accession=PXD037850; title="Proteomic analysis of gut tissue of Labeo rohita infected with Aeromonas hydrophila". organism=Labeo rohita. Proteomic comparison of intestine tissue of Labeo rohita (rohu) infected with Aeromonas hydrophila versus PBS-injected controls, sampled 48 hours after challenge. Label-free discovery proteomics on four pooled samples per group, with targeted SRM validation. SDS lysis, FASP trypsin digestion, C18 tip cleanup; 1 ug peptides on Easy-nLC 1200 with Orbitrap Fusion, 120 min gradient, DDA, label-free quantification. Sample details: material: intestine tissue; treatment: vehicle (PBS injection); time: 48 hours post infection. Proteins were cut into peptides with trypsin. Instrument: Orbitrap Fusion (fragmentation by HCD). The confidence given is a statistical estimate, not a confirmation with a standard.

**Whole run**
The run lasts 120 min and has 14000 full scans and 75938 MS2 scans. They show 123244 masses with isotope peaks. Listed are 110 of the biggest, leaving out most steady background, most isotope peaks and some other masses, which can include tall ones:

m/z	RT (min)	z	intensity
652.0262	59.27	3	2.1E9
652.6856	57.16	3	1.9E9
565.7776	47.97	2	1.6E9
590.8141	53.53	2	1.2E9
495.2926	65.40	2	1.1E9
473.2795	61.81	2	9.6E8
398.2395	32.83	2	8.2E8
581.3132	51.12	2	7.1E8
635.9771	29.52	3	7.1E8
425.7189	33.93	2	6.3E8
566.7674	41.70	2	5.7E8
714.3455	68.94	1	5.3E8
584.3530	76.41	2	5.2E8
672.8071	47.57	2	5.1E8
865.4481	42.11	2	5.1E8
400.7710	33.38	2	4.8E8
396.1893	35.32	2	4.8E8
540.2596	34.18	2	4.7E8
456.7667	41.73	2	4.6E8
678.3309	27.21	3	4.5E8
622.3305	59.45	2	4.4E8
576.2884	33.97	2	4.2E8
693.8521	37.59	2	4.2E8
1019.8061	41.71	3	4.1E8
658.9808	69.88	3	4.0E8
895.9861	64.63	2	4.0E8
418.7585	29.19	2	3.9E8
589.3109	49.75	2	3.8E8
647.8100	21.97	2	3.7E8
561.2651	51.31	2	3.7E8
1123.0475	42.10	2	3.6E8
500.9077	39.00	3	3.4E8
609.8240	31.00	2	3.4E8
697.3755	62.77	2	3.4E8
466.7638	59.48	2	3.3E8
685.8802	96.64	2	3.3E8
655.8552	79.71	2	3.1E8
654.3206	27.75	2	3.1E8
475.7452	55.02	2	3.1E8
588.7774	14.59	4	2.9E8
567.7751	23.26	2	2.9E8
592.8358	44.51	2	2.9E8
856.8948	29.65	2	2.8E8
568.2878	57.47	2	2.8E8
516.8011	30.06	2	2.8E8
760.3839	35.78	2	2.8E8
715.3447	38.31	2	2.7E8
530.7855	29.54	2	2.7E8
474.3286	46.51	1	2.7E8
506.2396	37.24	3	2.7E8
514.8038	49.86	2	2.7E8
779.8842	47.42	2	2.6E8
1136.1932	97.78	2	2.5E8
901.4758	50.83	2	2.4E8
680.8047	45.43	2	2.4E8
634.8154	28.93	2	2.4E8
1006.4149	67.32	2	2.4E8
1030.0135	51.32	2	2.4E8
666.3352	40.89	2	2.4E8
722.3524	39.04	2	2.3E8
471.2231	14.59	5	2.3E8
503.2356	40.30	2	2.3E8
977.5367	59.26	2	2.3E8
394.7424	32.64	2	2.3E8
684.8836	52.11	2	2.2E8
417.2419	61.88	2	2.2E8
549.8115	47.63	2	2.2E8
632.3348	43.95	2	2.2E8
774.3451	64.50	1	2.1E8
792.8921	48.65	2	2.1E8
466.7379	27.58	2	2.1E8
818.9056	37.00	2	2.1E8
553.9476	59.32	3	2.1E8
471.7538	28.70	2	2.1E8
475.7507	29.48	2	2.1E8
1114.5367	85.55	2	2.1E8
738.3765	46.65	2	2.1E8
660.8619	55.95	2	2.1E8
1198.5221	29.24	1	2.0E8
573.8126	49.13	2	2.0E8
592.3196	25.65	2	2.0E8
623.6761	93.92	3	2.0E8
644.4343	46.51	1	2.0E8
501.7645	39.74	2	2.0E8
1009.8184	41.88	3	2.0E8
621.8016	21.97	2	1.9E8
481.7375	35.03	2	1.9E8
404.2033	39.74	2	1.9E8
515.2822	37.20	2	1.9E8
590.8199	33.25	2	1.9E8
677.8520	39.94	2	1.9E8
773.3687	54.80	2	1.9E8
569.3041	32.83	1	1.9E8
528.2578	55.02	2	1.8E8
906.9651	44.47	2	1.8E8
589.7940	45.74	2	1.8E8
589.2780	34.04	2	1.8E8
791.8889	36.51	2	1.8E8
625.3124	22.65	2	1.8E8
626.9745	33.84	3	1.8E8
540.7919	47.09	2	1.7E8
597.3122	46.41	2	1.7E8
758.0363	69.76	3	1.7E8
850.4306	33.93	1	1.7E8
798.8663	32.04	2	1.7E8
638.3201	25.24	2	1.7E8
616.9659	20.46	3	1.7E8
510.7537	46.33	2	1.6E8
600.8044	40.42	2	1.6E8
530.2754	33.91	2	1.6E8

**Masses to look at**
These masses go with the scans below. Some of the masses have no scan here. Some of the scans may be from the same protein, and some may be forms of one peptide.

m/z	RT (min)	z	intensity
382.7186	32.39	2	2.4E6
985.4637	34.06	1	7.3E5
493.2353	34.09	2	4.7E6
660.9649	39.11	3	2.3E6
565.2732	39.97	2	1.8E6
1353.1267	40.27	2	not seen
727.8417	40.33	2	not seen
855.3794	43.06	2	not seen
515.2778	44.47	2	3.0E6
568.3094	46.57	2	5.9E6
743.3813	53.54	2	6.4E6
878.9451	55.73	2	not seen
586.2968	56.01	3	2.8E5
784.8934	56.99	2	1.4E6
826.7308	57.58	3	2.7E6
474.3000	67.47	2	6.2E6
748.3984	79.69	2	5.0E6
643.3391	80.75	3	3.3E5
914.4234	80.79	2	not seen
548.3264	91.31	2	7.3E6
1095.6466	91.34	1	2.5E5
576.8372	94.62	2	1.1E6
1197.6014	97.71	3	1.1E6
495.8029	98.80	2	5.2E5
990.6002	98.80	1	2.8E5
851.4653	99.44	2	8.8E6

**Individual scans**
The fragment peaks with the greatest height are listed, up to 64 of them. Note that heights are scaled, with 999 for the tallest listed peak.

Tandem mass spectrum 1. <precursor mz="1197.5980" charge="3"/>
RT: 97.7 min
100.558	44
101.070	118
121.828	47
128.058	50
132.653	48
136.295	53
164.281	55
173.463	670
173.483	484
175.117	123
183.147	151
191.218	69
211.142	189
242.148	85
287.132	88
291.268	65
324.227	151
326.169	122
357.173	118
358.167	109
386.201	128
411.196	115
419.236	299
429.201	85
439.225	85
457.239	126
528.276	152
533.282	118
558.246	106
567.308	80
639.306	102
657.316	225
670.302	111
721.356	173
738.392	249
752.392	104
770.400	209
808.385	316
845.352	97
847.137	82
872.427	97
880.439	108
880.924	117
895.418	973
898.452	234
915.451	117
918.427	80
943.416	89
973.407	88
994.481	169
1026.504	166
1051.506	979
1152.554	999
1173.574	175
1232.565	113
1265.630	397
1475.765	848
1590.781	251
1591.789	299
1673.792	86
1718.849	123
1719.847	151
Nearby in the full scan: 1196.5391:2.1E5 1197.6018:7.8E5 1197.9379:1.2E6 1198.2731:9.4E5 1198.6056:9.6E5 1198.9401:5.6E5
Fragment ions: 175.117 [y1], 419.236 [y3], 533.282 [y4], 721.356 [y6], 808.385 [y7], 895.418 [y8], 994.481 [y9], 1051.506 [y10], 1152.554 [y11], 1265.630 [y12], 1475.765 [y14], 738.392 [y14^2], 1590.781 [y15], 1718.849 [y16], 386.201 [b4], 457.239 [b5], 528.276 [b6], 657.316 [b7], 770.400 [b8], 898.452 [b9], 1026.504 [b10], 1173.574 [b11], 439.225 [b5-H2O], 639.306 [b7-H2O], 752.392 [b8-H2O], 880.439 [b9-H2O], 183.147 [PL-CO internal], 211.142 [PL internal], 242.148 [LQ internal], 287.132 [SQA internal], 324.227 [PLL internal], 326.169 [DPL internal], 357.173 [LQD internal], 358.167 [SQAA internal], 101.070 [immonium Q], 1591.789 [y15 iso1], 1719.847 [y16 iso1]
Suggested sequence: VSQAAAELQQFC(+57.02)IQNALQDPLLTGVSSSTNPFR
Certainty: secure
Close rivals: none close
Source protein: Guanine nucleotide-binding protein subunit gamma (H4Q32_003710, A0ABQ8MWQ1)

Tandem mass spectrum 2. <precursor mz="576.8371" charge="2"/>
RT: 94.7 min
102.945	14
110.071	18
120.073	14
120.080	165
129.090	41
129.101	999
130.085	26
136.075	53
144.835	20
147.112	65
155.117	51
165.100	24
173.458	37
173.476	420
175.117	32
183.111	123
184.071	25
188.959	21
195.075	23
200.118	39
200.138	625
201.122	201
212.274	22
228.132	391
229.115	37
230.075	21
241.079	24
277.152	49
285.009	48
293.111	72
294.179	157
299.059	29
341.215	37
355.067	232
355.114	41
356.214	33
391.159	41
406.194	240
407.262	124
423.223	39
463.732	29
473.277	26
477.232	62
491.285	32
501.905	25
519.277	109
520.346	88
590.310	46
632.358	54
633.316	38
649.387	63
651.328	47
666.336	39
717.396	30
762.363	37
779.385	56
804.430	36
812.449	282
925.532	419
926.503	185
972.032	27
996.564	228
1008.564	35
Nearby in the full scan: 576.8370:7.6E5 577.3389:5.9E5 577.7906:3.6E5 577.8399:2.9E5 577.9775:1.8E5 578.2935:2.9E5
Fragment ions: 147.112 [y1], 294.179 [y2], 407.262 [y3], 520.346 [y4], 649.387 [y5], 812.449 [y6], 925.532 [y7], 996.564 [y8], 228.132 [b2], 341.215 [b3], 633.316 [b5], 130.085 [y1-NH3], 277.152 [y2-NH3], 632.358 [y5-NH3], 129.101 [a1], 200.138 [a2], 293.111 [YE internal], 356.214 [ELL internal], 406.194 [IYE internal], 477.232 [AIYE internal], 519.277 [IYEL internal], 120.080 [immonium F], 136.075 [immonium Y]
Suggested sequence: (+57.02)-VAIYELLFK
Certainty: probable
Close rivals: none close
Source protein: 40S ribosomal S10 (ROHU_034367, A0A498LD02)

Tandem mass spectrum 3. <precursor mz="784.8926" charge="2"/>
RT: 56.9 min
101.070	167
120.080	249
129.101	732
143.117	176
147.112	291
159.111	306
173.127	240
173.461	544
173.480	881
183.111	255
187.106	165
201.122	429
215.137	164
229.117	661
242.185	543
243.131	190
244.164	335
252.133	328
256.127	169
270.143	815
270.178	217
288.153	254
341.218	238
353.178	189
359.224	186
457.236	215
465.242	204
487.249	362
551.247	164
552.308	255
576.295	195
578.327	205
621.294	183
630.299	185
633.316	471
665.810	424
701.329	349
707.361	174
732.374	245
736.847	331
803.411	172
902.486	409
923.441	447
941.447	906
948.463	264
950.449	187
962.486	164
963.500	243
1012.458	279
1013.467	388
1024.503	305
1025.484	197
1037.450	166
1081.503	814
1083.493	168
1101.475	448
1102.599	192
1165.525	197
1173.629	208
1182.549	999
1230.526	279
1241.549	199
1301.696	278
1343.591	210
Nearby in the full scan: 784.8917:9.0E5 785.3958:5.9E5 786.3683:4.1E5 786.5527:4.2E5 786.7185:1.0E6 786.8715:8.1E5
Fragment ions: 147.112 [y1], 465.242 [y4], 578.327 [y5], 707.361 [y6], 923.441 [y8], 1081.503 [y10], 1182.549 [y11], 201.122 [b2], 288.153 [b3], 129.101 [y1-H2O], 1165.525 [y11-NH3], 183.111 [b2-H2O], 270.143 [b3-H2O], 173.127 [a2], 120.080 [immonium F]
Suggested sequence: LSSVTGTSEELGNFK
Certainty: secure
Close rivals: none close
Source protein: Mannosyl-oligosaccharide glucosidase (H4Q32_004956, A0ABQ8MZL0)

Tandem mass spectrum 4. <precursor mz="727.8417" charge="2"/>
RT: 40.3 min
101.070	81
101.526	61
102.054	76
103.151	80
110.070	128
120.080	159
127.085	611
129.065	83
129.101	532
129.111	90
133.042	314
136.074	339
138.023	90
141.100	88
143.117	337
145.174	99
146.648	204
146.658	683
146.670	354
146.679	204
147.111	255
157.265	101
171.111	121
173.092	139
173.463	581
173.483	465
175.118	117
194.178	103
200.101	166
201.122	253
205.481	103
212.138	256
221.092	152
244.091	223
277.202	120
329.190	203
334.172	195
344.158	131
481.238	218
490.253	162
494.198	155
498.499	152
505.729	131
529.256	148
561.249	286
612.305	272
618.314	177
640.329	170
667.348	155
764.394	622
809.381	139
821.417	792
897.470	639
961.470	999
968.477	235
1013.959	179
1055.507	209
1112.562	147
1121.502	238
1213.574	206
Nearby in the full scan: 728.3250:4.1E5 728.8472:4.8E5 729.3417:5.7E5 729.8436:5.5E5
Fragment ions: 147.111 [y1], 490.253 [y4], 618.314 [y5], 961.470 [y8], 481.238 [y8^2], 1121.502 [y9], 561.249 [y9^2], 221.092 [b2], 334.172 [b3], 494.198 [b4], 129.101 [y1-H2O], 897.470 [y8-CH4SO], 529.256 [y9-CH4SO^2], 344.158 [PM(+15.99)V internal], 101.070 [immonium Q], 133.042 [immonium C(cam)], 136.074 [immonium Y]
Suggested sequence: YGIC(+57.02)PM(+15.99)VQSQQK
Certainty: secure
Close rivals: none close
Source protein: Aspartate--tRNA ligase, cytoplasmic (ROHU_019588, A0A498N790)

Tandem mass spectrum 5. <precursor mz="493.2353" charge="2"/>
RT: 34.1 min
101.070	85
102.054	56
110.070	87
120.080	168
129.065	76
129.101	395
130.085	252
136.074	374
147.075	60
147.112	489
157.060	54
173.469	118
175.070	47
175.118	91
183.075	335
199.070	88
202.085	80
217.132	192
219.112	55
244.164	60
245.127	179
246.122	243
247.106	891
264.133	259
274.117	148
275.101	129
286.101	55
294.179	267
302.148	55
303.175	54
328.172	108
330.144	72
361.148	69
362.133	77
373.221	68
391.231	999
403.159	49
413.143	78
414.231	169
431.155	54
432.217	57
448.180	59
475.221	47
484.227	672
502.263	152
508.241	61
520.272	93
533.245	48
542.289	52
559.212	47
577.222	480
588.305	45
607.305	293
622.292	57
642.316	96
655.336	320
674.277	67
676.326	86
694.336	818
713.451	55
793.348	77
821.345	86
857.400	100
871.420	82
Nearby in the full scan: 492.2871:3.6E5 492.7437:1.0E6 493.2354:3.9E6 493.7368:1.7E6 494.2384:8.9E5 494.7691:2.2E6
Fragment ions: 147.112 [y1], 294.179 [y2], 391.231 [y3], 520.272 [y4], 607.305 [y5], 694.336 [y6], 857.400 [y7], 129.101 [y1-H2O], 130.085 [y1-NH3], 373.221 [y3-H2O], 502.263 [y4-H2O], 676.326 [y6-H2O], 274.117 [b2-H2O], 275.101 [b2-NH3], 361.148 [b3-H2O], 362.133 [b3-NH3], 448.180 [b4-H2O], 577.222 [b5-H2O], 674.277 [b6-H2O], 821.345 [b7-H2O], 101.070 [a1], 264.133 [a2], 484.227 [parent-H2O^2], 147.075 [SS-CO internal], 157.060 [SS-H2O internal], 175.070 [SS internal], 217.132 [PF-CO internal], 245.127 [PF internal], 102.054 [immonium E], 120.080 [immonium F], 136.074 [immonium Y]
Suggested sequence: QYSSEPFK
Certainty: secure
Close rivals: none close
Source protein: Aspartate--tRNA ligase, cytoplasmic (ROHU_019588, A0A498N790)

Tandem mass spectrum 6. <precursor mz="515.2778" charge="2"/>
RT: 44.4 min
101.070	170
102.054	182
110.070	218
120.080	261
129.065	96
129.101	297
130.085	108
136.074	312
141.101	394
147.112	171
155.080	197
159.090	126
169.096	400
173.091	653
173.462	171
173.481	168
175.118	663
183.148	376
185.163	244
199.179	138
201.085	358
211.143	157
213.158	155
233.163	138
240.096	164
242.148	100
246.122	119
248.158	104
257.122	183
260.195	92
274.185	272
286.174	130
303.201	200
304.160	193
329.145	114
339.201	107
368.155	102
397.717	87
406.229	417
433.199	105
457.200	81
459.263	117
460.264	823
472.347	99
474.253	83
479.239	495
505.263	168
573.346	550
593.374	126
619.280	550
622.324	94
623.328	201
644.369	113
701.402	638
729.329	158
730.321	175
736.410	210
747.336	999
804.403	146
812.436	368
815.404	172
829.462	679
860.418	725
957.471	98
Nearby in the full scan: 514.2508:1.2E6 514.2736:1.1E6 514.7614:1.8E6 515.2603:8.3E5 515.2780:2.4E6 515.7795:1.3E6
Fragment ions: 175.118 [y1], 274.185 [y2], 460.264 [y3], 573.346 [y4], 701.402 [y5], 829.462 [y6], 201.085 [b2], 329.145 [b3], 457.200 [b4], 812.436 [y6-NH3], 173.091 [a2], 101.070 [immonium Q], 102.054 [immonium E], 159.090 [immonium W]
Suggested sequence: AEQQIWVR
Certainty: secure
Close rivals: none close
Source protein: Aspartate--tRNA ligase, cytoplasmic (ROHU_019588, A0A498N790)

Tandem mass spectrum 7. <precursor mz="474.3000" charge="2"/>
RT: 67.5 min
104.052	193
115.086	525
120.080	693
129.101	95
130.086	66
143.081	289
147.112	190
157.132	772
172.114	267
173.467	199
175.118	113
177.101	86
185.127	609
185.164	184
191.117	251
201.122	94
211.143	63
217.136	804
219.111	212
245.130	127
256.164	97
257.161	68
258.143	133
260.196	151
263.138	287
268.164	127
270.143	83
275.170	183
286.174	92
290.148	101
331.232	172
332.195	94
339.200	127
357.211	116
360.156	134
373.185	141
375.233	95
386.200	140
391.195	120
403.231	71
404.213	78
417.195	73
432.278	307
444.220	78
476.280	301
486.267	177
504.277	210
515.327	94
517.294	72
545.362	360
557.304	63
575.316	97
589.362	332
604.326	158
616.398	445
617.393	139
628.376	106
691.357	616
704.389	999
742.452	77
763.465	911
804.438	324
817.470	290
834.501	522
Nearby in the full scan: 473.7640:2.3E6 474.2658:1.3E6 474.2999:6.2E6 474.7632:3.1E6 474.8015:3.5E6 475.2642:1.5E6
Fragment ions: 147.112 [y1], 260.196 [y2], 331.232 [y3], 432.278 [y4], 545.362 [y5], 616.398 [y6], 763.465 [y7], 834.501 [y8], 185.127 [b2], 332.195 [b3], 403.231 [b4], 129.101 [y1-H2O], 130.086 [y1-NH3], 817.470 [y8-NH3], 157.132 [a2], 268.164 [AIT-H2O internal], 286.174 [AIT internal], 290.148 [AFA internal], 357.211 [AITA internal], 120.080 [immonium F]
Suggested sequence: IAFAITAIK
Certainty: secure
Close rivals: none close
Source protein: Small ribosomal subunit protein uS13 (ROHU_027140, A0A498MD37)
Probably mixed in: MLDLTSLR (2+, m/z 474.76): 175.118 [y1], 245.130 [b2], 360.156 [b3], 375.233 [y3], 476.280 [y4], 589.362 [y5], 704.389 [y6]

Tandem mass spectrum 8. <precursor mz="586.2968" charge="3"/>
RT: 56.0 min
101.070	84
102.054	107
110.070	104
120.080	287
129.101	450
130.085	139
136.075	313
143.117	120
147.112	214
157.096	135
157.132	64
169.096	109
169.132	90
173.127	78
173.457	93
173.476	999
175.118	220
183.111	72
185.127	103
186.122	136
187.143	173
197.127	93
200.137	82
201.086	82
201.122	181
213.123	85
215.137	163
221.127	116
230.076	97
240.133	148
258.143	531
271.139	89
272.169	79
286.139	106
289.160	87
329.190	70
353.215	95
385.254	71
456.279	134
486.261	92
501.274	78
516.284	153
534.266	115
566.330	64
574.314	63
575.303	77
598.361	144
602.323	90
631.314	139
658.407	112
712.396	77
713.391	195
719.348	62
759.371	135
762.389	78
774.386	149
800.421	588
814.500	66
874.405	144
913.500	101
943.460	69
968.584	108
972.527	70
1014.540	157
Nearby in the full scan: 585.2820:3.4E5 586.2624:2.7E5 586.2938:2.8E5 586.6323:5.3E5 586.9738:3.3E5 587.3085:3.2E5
Fragment ions: 175.118 [y1], 289.160 [y2], 516.284 [y4], 631.314 [y5], 759.371 [y6], 874.405 [y7], 534.266 [y14^3], 157.096 [b2], 271.139 [b3], 566.330 [b6-H2O], 129.101 [a2], 101.070 [immonium Q], 102.054 [immonium E]
Suggested sequence: VGNLTVVAEDQDNLNR
Certainty: secure
Close rivals: none close
Source protein: Aspartate aminotransferase (ROHU_030563, A0A498LHI8)

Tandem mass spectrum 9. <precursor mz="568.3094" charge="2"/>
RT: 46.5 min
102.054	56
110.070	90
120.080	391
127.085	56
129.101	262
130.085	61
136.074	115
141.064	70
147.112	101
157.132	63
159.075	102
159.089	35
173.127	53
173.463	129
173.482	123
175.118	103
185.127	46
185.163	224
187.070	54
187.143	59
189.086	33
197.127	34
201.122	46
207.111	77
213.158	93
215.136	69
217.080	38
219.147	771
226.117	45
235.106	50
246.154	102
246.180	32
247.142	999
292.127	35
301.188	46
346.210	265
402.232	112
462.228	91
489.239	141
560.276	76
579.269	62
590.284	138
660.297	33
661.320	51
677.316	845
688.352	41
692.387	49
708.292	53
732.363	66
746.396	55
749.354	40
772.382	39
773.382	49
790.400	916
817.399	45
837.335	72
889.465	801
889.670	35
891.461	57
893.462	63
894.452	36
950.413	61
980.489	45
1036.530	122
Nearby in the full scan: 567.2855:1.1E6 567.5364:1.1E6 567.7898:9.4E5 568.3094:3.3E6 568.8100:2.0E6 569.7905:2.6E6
Fragment ions: 175.118 [y1], 246.154 [y2], 462.228 [y4], 590.284 [y5], 677.316 [y6], 790.400 [y7], 889.465 [y8], 1036.530 [y9], 247.142 [b2], 346.210 [b3], 772.382 [y7-H2O], 219.147 [a2], 173.127 [IS-CO internal], 185.163 [VI-CO internal], 189.086 [SE-CO internal], 201.122 [IS internal], 213.158 [VI internal], 217.080 [SE internal], 102.054 [immonium E], 120.080 [immonium F]
Suggested sequence: VFVISQSEAR
Certainty: secure
Close rivals: none close
Source protein: Aspartate--tRNA ligase, cytoplasmic (ROHU_019588, A0A498N790)

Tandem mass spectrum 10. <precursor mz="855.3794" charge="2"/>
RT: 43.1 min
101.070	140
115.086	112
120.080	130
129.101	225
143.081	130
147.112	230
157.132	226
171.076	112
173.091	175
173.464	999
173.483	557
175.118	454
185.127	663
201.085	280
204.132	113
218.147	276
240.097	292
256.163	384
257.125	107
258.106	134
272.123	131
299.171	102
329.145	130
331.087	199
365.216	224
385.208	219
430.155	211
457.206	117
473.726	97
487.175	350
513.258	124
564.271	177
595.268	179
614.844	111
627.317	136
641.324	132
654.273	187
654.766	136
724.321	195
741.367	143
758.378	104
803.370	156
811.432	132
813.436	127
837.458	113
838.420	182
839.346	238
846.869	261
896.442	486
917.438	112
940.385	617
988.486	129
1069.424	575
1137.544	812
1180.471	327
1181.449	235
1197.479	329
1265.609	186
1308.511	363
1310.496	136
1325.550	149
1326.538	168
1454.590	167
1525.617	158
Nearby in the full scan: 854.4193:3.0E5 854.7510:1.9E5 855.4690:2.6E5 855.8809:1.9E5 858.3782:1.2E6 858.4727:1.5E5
Fragment ions: 147.112 [y1], 218.147 [y2], 365.216 [y3], 595.268 [y5], 724.321 [y6], 839.346 [y7], 940.385 [y8], 1069.424 [y9], 1197.479 [y10], 1325.550 [y11], 1454.590 [y12], 1525.617 [y13], 185.127 [b2], 256.163 [b3], 385.208 [b4], 513.258 [b5], 641.324 [b6], 129.101 [y1-H2O], 1180.471 [y10-NH3], 1308.511 [y11-NH3], 654.273 [y11-H2O^2], 654.766 [y11-NH3^2], 157.132 [a2], 846.869 [parent-NH3^2], 115.086 [AA-CO internal], 143.081 [AA internal], 173.091 [AE-CO internal], 201.085 [AE internal], 240.097 [EQ-H2O internal], 258.106 [EQ internal], 272.123 [AAE internal], 329.145 [AEQ internal], 101.070 [immonium Q], 120.080 [immonium F]
Suggested sequence: LAAEQQETDEDDFAK
Certainty: secure
Close rivals: none close
Source protein: Aspartate--tRNA ligase, cytoplasmic (ROHU_019588, A0A498N790)

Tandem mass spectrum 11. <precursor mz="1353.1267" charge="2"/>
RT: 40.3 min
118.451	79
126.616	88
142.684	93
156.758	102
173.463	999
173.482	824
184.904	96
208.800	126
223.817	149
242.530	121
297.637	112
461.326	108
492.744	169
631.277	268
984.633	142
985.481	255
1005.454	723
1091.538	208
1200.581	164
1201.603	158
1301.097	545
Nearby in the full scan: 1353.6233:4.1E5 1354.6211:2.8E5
Fragment ions: no ion series assigned
Suggested sequence: no confident match

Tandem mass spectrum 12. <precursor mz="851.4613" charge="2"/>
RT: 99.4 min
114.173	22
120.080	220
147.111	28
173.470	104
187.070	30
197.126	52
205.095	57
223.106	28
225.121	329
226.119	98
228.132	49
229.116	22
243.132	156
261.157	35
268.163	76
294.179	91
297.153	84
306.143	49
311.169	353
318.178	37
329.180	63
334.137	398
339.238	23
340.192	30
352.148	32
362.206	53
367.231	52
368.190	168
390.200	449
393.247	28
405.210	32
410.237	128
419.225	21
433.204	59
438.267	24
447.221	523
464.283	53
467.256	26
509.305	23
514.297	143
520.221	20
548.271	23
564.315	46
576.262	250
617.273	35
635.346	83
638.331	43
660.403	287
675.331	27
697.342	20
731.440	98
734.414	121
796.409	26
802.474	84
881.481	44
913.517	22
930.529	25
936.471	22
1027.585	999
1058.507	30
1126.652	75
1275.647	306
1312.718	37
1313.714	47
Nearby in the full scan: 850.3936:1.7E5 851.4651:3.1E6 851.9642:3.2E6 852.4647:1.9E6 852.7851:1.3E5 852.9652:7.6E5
Fragment ions: 147.111 [y1], 294.179 [y2], 393.247 [y3], 464.283 [y4], 660.403 [y6], 731.440 [y7], 802.474 [y8], 930.529 [y9], 1027.585 [y10], 514.297 [y10^2], 1126.652 [y11], 1312.718 [y13], 243.132 [b2], 390.200 [b3], 447.221 [b4], 576.262 [b5], 675.331 [b6], 225.121 [b2-H2O], 362.206 [a3], 419.225 [a4], 548.271 [a5], 187.070 [GE internal], 197.126 [VP internal], 205.095 [FG internal], 226.119 [PQ internal], 229.116 [EV internal], 261.157 [IF internal], 268.163 [APV internal], 297.153 [PQA internal], 318.178 [IFG internal], 334.137 [FGE internal], 367.231 [PVAV internal], 368.190 [PQAA internal], 433.204 [FGEV internal], 120.080 [immonium F], 1313.714 [y13 iso1]
Suggested sequence: (+42.01)-SIFGEVPQAAPVAVFK
Certainty: secure
Close rivals: none close
Source protein: Aspartate aminotransferase (ROHU_030563, A0A498LHI8)

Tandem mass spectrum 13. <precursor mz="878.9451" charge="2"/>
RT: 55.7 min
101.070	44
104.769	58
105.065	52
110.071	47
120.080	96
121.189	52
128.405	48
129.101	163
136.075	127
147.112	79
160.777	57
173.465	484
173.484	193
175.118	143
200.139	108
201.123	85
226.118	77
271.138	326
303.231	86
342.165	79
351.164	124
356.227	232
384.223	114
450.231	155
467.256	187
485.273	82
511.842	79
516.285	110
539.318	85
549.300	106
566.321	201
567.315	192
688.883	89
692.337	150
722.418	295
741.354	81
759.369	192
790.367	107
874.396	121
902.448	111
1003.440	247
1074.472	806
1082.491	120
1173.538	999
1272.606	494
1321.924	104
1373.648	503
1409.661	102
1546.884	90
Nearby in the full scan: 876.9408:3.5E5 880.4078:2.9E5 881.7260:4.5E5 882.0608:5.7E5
The same neutral mass as scan 8, in a different charge state and at about the same time. Recurring here: that scan's b3, y1, y4, y6 and y7.
Fragment ions: 175.118 [y1], 516.285 [y4], 759.369 [y6], 874.396 [y7], 1003.440 [y8], 1074.472 [y9], 1173.538 [y10], 1272.606 [y11], 1373.648 [y12], 271.138 [b3], 384.223 [b4], 485.273 [b5], 741.354 [y6-H2O], 467.256 [b5-H2O], 566.321 [b6-H2O], 567.315 [b6-NH3], 129.101 [a2], 356.227 [a4], 201.123 [TV internal], 101.070 [immonium Q]
Suggested sequence: VGNLTVVAEDQDNLNR
Certainty: secure
Close rivals: none close
Source protein: Aspartate aminotransferase (ROHU_030563, A0A498LHI8)

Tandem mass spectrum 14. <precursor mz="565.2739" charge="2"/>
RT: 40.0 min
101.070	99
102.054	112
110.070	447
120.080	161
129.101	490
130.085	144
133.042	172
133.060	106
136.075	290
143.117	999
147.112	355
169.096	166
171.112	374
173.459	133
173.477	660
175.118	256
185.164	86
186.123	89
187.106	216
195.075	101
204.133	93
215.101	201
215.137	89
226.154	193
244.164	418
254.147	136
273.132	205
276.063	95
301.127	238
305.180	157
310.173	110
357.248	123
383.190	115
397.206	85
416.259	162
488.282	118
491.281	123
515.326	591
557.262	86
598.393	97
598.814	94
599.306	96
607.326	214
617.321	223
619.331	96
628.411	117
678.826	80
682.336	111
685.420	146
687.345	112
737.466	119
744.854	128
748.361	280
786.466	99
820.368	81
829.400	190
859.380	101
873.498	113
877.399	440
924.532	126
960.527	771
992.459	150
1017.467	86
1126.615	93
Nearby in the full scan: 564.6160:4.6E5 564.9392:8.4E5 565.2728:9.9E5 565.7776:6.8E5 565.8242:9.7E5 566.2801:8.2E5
Fragment ions: 147.112 [y1], 310.173 [y2], 397.206 [y3], 682.336 [y6], 829.400 [y7], 992.459 [y8], 301.127 [b2], 129.101 [y1-H2O], 130.085 [y1-NH3], 273.132 [a2], 110.070 [immonium H], 120.080 [immonium F], 136.075 [immonium Y]
Suggested sequence: HYFAVDSYK
Certainty: probable
Close rivals: none close
Source protein: Mannosyl-oligosaccharide glucosidase (H4Q32_004956, A0ABQ8MZL0)

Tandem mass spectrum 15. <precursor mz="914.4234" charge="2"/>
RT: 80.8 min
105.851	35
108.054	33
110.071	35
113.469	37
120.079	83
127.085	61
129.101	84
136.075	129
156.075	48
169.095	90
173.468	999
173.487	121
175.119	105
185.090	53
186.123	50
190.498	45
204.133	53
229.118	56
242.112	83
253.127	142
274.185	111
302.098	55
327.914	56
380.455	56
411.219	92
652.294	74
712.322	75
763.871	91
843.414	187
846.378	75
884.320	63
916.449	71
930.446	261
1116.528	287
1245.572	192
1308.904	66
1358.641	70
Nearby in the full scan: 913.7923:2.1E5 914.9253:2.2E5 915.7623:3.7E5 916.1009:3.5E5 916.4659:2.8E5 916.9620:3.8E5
Fragment ions: 175.119 [y1], 274.185 [y2], 843.414 [y7], 930.446 [y8], 1116.528 [y9], 1245.572 [y10], 1358.641 [y11], 763.871 [y13^2], 302.098 [b3], 712.322 [b7], 411.219 [EPAL internal]
Suggested sequence: DGEPALEWSPVEEDVR
Certainty: secure
Close rivals: none close
Source protein: TBC1 domain family member 17 (H4Q32_010147, A0ABQ8MWR3)

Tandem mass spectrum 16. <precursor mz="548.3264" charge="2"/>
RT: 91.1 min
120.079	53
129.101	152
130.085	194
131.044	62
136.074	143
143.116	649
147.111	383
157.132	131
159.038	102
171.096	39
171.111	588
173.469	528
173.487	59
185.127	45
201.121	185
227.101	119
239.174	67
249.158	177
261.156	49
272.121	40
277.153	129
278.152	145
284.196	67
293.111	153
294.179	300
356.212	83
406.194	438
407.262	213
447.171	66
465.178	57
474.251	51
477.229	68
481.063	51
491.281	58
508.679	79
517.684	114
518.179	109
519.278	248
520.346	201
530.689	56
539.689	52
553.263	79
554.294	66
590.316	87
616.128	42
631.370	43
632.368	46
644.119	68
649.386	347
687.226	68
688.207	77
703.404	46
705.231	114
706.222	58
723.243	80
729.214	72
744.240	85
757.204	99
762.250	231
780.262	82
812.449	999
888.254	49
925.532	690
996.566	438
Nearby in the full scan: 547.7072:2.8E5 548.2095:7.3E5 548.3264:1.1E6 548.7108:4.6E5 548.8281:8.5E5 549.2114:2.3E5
Compared with scan 2, this peptide measures about 57.02 Da lighter. The peaks in common include scan 2's y1, y2, y3, y4, y5, y6, y7 and y8. Moved by the same mass: that scan's b2 to 171.111, b3 to 284.196.
Fragment ions: 147.111 [y1], 294.179 [y2], 407.262 [y3], 520.346 [y4], 649.386 [y5], 812.449 [y6], 925.532 [y7], 996.566 [y8], 171.111 [b2], 284.196 [b3], 129.101 [y1-H2O], 130.085 [y1-NH3], 277.153 [y2-NH3], 631.370 [y5-H2O], 143.116 [a2], 157.132 [AI-CO internal], 185.127 [AI internal], 261.156 [LF internal], 293.111 [YE internal], 356.212 [ELL internal], 406.194 [IYE internal], 477.229 [AIYE internal], 519.278 [IYEL internal], 120.079 [immonium F], 136.074 [immonium Y]
Suggested sequence: VAIYELLFK
Certainty: secure
Close rivals: none close
Source protein: 40S ribosomal S10 (ROHU_034367, A0A498LD02)

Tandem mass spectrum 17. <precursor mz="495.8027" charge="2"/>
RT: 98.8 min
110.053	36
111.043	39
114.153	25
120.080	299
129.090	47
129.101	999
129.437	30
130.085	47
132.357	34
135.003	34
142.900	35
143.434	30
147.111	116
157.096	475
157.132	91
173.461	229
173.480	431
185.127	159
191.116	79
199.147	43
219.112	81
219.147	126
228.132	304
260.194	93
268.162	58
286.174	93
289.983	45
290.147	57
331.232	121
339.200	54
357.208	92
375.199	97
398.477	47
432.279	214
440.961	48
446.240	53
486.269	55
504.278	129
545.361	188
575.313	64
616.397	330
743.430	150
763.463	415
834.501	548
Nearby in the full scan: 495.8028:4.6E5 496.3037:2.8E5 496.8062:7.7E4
Compared with scan 7, the neutral mass is about 43.01 Da heavier. The peaks in common include that scan's y1, y2, y3, y4, y5, y6, y7 and y8. Shifted by that mass: scan 7's b2 to 228.132, b3 to 375.199, b4 to 446.240.
Fragment ions: 147.111 [y1], 260.194 [y2], 331.232 [y3], 432.279 [y4], 545.361 [y5], 616.397 [y6], 763.463 [y7], 834.501 [y8], 157.096 [b1], 228.132 [b2], 375.199 [b3], 446.240 [b4], 130.085 [y1-NH3], 129.101 [a1], 157.132 [AI-CO internal], 185.127 [AI internal], 191.116 [AF-CO internal], 219.112 [AF internal], 268.162 [AIT-H2O internal], 286.174 [AIT internal], 290.147 [AFA internal], 357.208 [AITA internal], 120.080 [immonium F]
Suggested sequence: (+43.01)-IAFAITAIK
Certainty: probable
Close rivals: none close
Source protein: Small ribosomal subunit protein uS13 (ROHU_027140, A0A498MD37)

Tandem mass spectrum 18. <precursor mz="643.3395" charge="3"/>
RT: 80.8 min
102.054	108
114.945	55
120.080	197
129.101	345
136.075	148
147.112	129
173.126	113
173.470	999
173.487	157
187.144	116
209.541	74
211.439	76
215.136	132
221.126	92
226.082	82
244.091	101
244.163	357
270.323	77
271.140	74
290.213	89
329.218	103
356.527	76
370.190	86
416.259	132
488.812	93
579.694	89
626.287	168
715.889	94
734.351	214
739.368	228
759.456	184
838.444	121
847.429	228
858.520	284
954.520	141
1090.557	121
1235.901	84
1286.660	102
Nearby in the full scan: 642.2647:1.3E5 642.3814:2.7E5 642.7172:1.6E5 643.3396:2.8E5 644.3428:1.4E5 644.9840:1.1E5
Fragment ions: 147.112 [y1], 734.351 [y6], 847.429 [y7], 1090.557 [y10], 715.889 [y13^2], 626.287 [b5], 739.368 [b6], 370.190 [b6^2], 838.444 [b7], 129.101 [y1-H2O], 102.054 [a1]
Suggested sequence: ERPDQLVGSVLTDELEK
Certainty: probable
Close rivals: none close
Source protein: Mannosyl-oligosaccharide glucosidase (H4Q32_004956, A0ABQ8MZL0)

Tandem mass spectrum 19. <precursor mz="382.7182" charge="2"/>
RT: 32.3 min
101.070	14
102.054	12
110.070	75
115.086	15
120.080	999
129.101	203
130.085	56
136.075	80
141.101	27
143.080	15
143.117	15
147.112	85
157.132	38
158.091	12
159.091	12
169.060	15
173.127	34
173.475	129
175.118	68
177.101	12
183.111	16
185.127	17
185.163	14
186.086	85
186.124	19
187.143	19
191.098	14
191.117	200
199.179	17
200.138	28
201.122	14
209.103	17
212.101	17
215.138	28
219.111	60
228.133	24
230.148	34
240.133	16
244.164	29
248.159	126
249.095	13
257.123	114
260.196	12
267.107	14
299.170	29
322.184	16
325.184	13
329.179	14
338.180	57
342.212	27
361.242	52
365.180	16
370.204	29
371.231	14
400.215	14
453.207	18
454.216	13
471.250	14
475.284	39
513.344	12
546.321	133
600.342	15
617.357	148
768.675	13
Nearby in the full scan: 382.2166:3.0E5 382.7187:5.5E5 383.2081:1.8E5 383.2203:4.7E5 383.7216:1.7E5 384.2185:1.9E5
Fragment ions: 147.112 [y1], 248.159 [y2], 361.242 [y3], 475.284 [y4], 546.321 [y5], 617.357 [y6], 219.111 [b2], 129.101 [y1-H2O], 130.085 [y1-NH3], 230.148 [y2-H2O], 191.117 [a2], 115.086 [AA-CO internal], 143.080 [AA internal], 158.091 [AN-CO internal], 186.086 [AN internal], 187.143 [LT-CO internal], 200.138 [NL-CO internal], 215.138 [LT internal], 228.133 [NL internal], 257.123 [AAN internal], 299.170 [ANL internal], 329.179 [NLT internal], 370.204 [AANL internal], 400.215 [ANLT internal], 120.080 [immonium F]
Suggested sequence: FAANLTK
Certainty: secure
Close rivals: none close
Source protein: Aspartate--tRNA ligase, cytoplasmic (ROHU_019588, A0A498N790)

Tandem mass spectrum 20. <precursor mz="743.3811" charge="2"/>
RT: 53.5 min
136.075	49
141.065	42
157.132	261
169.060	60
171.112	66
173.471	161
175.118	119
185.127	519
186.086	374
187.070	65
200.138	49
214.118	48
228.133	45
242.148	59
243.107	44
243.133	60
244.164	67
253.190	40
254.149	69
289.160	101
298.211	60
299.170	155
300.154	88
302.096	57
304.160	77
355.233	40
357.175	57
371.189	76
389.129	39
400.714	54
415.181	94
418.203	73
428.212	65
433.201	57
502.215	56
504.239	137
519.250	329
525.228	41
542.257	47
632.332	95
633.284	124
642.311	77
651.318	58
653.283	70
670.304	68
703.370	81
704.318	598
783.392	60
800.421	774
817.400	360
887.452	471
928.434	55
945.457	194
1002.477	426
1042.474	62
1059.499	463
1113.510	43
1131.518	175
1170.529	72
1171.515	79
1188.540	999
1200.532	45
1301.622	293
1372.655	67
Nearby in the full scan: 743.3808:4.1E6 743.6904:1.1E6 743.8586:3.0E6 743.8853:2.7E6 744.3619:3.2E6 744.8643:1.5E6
Fragment ions: 175.118 [y1], 289.160 [y2], 418.203 [y3], 519.250 [y4], 632.332 [y5], 703.370 [y6], 800.421 [y7], 400.714 [y7^2], 887.452 [y8], 1002.477 [y9], 1131.518 [y10], 1188.540 [y11], 1301.622 [y12], 651.318 [y12^2], 1372.655 [y13], 185.127 [b2], 298.211 [b3], 355.233 [b4], 1113.510 [y10-H2O], 1170.529 [y11-H2O], 1171.515 [y11-NH3], 642.311 [y12-H2O^2], 157.132 [a2], 169.060 [GE-H2O internal], 171.112 [LG internal], 187.070 [GE internal], 242.148 [ALG internal], 300.154 [LGE internal], 302.096 [GED internal], 371.189 [ALGE internal], 389.129 [GEDS internal], 415.181 [LGED internal]
Suggested sequence: IALGEDSPAITENR
Certainty: secure
Close rivals: none close
Source protein: Aspartate aminotransferase (ROHU_030563, A0A498LHI8)
Probably mixed in: ANLENQIAEAEER (2+, m/z 743.86): 186.086 [b2], 299.170 [b3], 304.160 [y2], 428.212 [b4], 433.201 [y3], 504.239 [y4], 542.257 [b5], 633.284 [y5], 704.318 [y6], 783.392 [b7], 817.400 [y7], 945.457 [y8], 1059.499 [y9]

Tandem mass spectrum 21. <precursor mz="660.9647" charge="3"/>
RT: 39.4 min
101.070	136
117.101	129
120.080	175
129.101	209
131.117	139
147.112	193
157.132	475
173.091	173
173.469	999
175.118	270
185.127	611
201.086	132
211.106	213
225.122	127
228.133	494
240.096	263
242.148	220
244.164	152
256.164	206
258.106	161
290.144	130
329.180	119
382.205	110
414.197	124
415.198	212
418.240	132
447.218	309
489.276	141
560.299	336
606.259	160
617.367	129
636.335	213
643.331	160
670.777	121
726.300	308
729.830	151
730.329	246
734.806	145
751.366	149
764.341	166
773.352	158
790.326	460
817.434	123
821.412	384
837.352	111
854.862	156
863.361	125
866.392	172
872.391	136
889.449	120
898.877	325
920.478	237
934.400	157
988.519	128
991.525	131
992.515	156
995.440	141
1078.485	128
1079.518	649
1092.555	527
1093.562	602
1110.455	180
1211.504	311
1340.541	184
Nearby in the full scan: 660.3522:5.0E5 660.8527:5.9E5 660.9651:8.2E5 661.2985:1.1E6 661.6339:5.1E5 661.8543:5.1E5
Against scan 10, this peptide measures about 271.13 Da heavier. The peaks in common include that scan's b2 and b3. Shifted by that mass: scan 10's y1 to 418.240 (y3 here), y2 to 489.276 (y4 here), y3 to 636.335 (y5 here), y5 to 866.392 (y7 here), y6 to 995.440 (y8 here).
Fragment ions: 175.118 [y1], 290.144 [y2], 418.240 [y3], 489.276 [y4], 636.335 [y5], 751.366 [y6], 866.392 [y7], 995.440 [y8], 1110.455 [y9], 1211.504 [y10], 606.259 [y10^2], 1340.541 [y11], 670.777 [y11^2], 734.806 [y12^2], 863.361 [y14^2], 898.877 [y15^2], 934.400 [y16^2], 185.127 [b2], 256.164 [b3], 726.300 [y12-NH3^2], 790.326 [y13-NH3^2], 837.352 [b15-H2O^2], 157.132 [a2], 101.070 [immonium Q], 120.080 [immonium F]
Suggested sequence: LAAEQQETDEDDFAKDR
Certainty: secure
Close rivals: none close
Source protein: Aspartate--tRNA ligase, cytoplasmic (ROHU_019588, A0A498N790)

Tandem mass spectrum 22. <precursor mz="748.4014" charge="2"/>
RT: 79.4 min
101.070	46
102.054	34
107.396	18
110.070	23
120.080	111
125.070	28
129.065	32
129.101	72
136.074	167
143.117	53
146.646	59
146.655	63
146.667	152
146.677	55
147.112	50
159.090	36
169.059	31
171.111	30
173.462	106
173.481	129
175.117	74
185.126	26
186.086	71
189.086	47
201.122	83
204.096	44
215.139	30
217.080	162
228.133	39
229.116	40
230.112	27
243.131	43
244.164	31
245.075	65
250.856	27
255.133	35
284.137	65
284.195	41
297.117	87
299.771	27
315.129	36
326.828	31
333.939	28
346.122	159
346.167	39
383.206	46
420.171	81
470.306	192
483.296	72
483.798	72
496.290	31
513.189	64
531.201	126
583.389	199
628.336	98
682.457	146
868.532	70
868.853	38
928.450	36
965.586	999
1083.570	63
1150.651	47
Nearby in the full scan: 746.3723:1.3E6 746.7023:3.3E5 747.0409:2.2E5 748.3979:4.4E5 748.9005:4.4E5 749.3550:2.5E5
Fragment ions: 175.117 [y1], 470.306 [y4], 583.389 [y5], 682.457 [y6], 868.532 [y7], 965.586 [y8], 483.296 [y8^2], 217.080 [b2], 346.122 [b3], 531.201 [b5], 513.189 [b5-H2O], 189.086 [a2], 186.086 [GQ internal], 245.075 [DE internal], 284.137 [PW internal], 297.117 [EGQ-H2O internal], 315.129 [EGQ internal], 383.206 [PWV internal], 496.290 [PWVL internal], 101.070 [immonium Q], 102.054 [immonium E], 159.090 [immonium W], 483.798 [y8^2 iso1]
Suggested sequence: TDEGQPWVLPVVR
Certainty: secure
Close rivals: none close
Source protein: Aspartate aminotransferase (ROHU_030563, A0A498LHI8)

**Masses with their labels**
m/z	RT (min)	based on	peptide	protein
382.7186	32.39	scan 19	FAANLTK	Aspartate--tRNA ligase, cytoplasmic (A0A498N790)
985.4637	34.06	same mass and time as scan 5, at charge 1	QYSSEPFK	Aspartate--tRNA ligase, cytoplasmic (A0A498N790)
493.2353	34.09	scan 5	QYSSEPFK	Aspartate--tRNA ligase, cytoplasmic (A0A498N790)
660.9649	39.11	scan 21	LAAEQQETDEDDFAKDR	Aspartate--tRNA ligase, cytoplasmic (A0A498N790)
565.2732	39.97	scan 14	HYFAVDSYK	Mannosyl-oligosaccharide glucosidase (A0ABQ8MZL0)
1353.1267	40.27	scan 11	unlabelled	-
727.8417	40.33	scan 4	YGIC(+57.02)PM(+15.99)VQSQQK	Aspartate--tRNA ligase, cytoplasmic (A0A498N790)
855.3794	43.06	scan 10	LAAEQQETDEDDFAK	Aspartate--tRNA ligase, cytoplasmic (A0A498N790)
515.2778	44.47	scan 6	AEQQIWVR	Aspartate--tRNA ligase, cytoplasmic (A0A498N790)
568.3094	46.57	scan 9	VFVISQSEAR	Aspartate--tRNA ligase, cytoplasmic (A0A498N790)
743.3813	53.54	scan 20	IALGEDSPAITENR	Aspartate aminotransferase (A0A498LHI8)
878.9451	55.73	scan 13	VGNLTVVAEDQDNLNR	Aspartate aminotransferase (A0A498LHI8)
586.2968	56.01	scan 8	VGNLTVVAEDQDNLNR	Aspartate aminotransferase (A0A498LHI8)
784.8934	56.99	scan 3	LSSVTGTSEELGNFK	Mannosyl-oligosaccharide glucosidase (A0ABQ8MZL0)
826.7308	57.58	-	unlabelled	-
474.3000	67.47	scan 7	IAFAITAIK	Small ribosomal subunit protein uS13 (A0A498MD37)
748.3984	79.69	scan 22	TDEGQPWVLPVVR	Aspartate aminotransferase (A0A498LHI8)
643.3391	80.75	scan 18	ERPDQLVGSVLTDELEK	Mannosyl-oligosaccharide glucosidase (A0ABQ8MZL0)
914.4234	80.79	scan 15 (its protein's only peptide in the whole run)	DGEPALEWSPVEEDVR	TBC1 domain family member 17 (A0ABQ8MWR3) (rests on one peptide)
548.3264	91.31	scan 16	VAIYELLFK	40S ribosomal S10 (A0A498LD02)
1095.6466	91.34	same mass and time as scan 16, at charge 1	VAIYELLFK	40S ribosomal S10 (A0A498LD02)
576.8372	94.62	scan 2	(+57.02)-VAIYELLFK	40S ribosomal S10 (A0A498LD02)
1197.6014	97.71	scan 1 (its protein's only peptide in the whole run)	VSQAAAELQQFC(+57.02)IQNALQDPLLTGVSSSTNPFR	Guanine nucleotide-binding protein subunit gamma (A0ABQ8MWQ1) (rests on one peptide)
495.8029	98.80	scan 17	(+43.01)-IAFAITAIK	Small ribosomal subunit protein uS13 (A0A498MD37)
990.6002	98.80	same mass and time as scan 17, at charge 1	(+43.01)-IAFAITAIK	Small ribosomal subunit protein uS13 (A0A498MD37)
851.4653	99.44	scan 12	(+42.01)-SIFGEVPQAAPVAVFK	Aspartate aminotransferase (A0A498LHI8)

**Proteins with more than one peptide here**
- Scans 3, 14 and 18: 3 peptides of Mannosyl-oligosaccharide glucosidase (H4Q32_004956, A0ABQ8MZL0). These scans cover residues 261-275, 330-338 and 379-395 of its 880 residues.
- Scans 4, 5, 6, 9, 10, 19 and 21: 7 peptides of Aspartate--tRNA ligase, cytoplasmic (ROHU_019588, A0A498N790). These scans cover residues 39-67, 83-90, 131-137, 169-178 and 358-365 of its 528 residues.
- Scans 8, 12, 13, 20 and 22: 4 peptides of Aspartate aminotransferase (ROHU_030563, A0A498LHI8). These scans cover residues 2-17, 40-52, 84-97 and 265-280 of its 410 residues.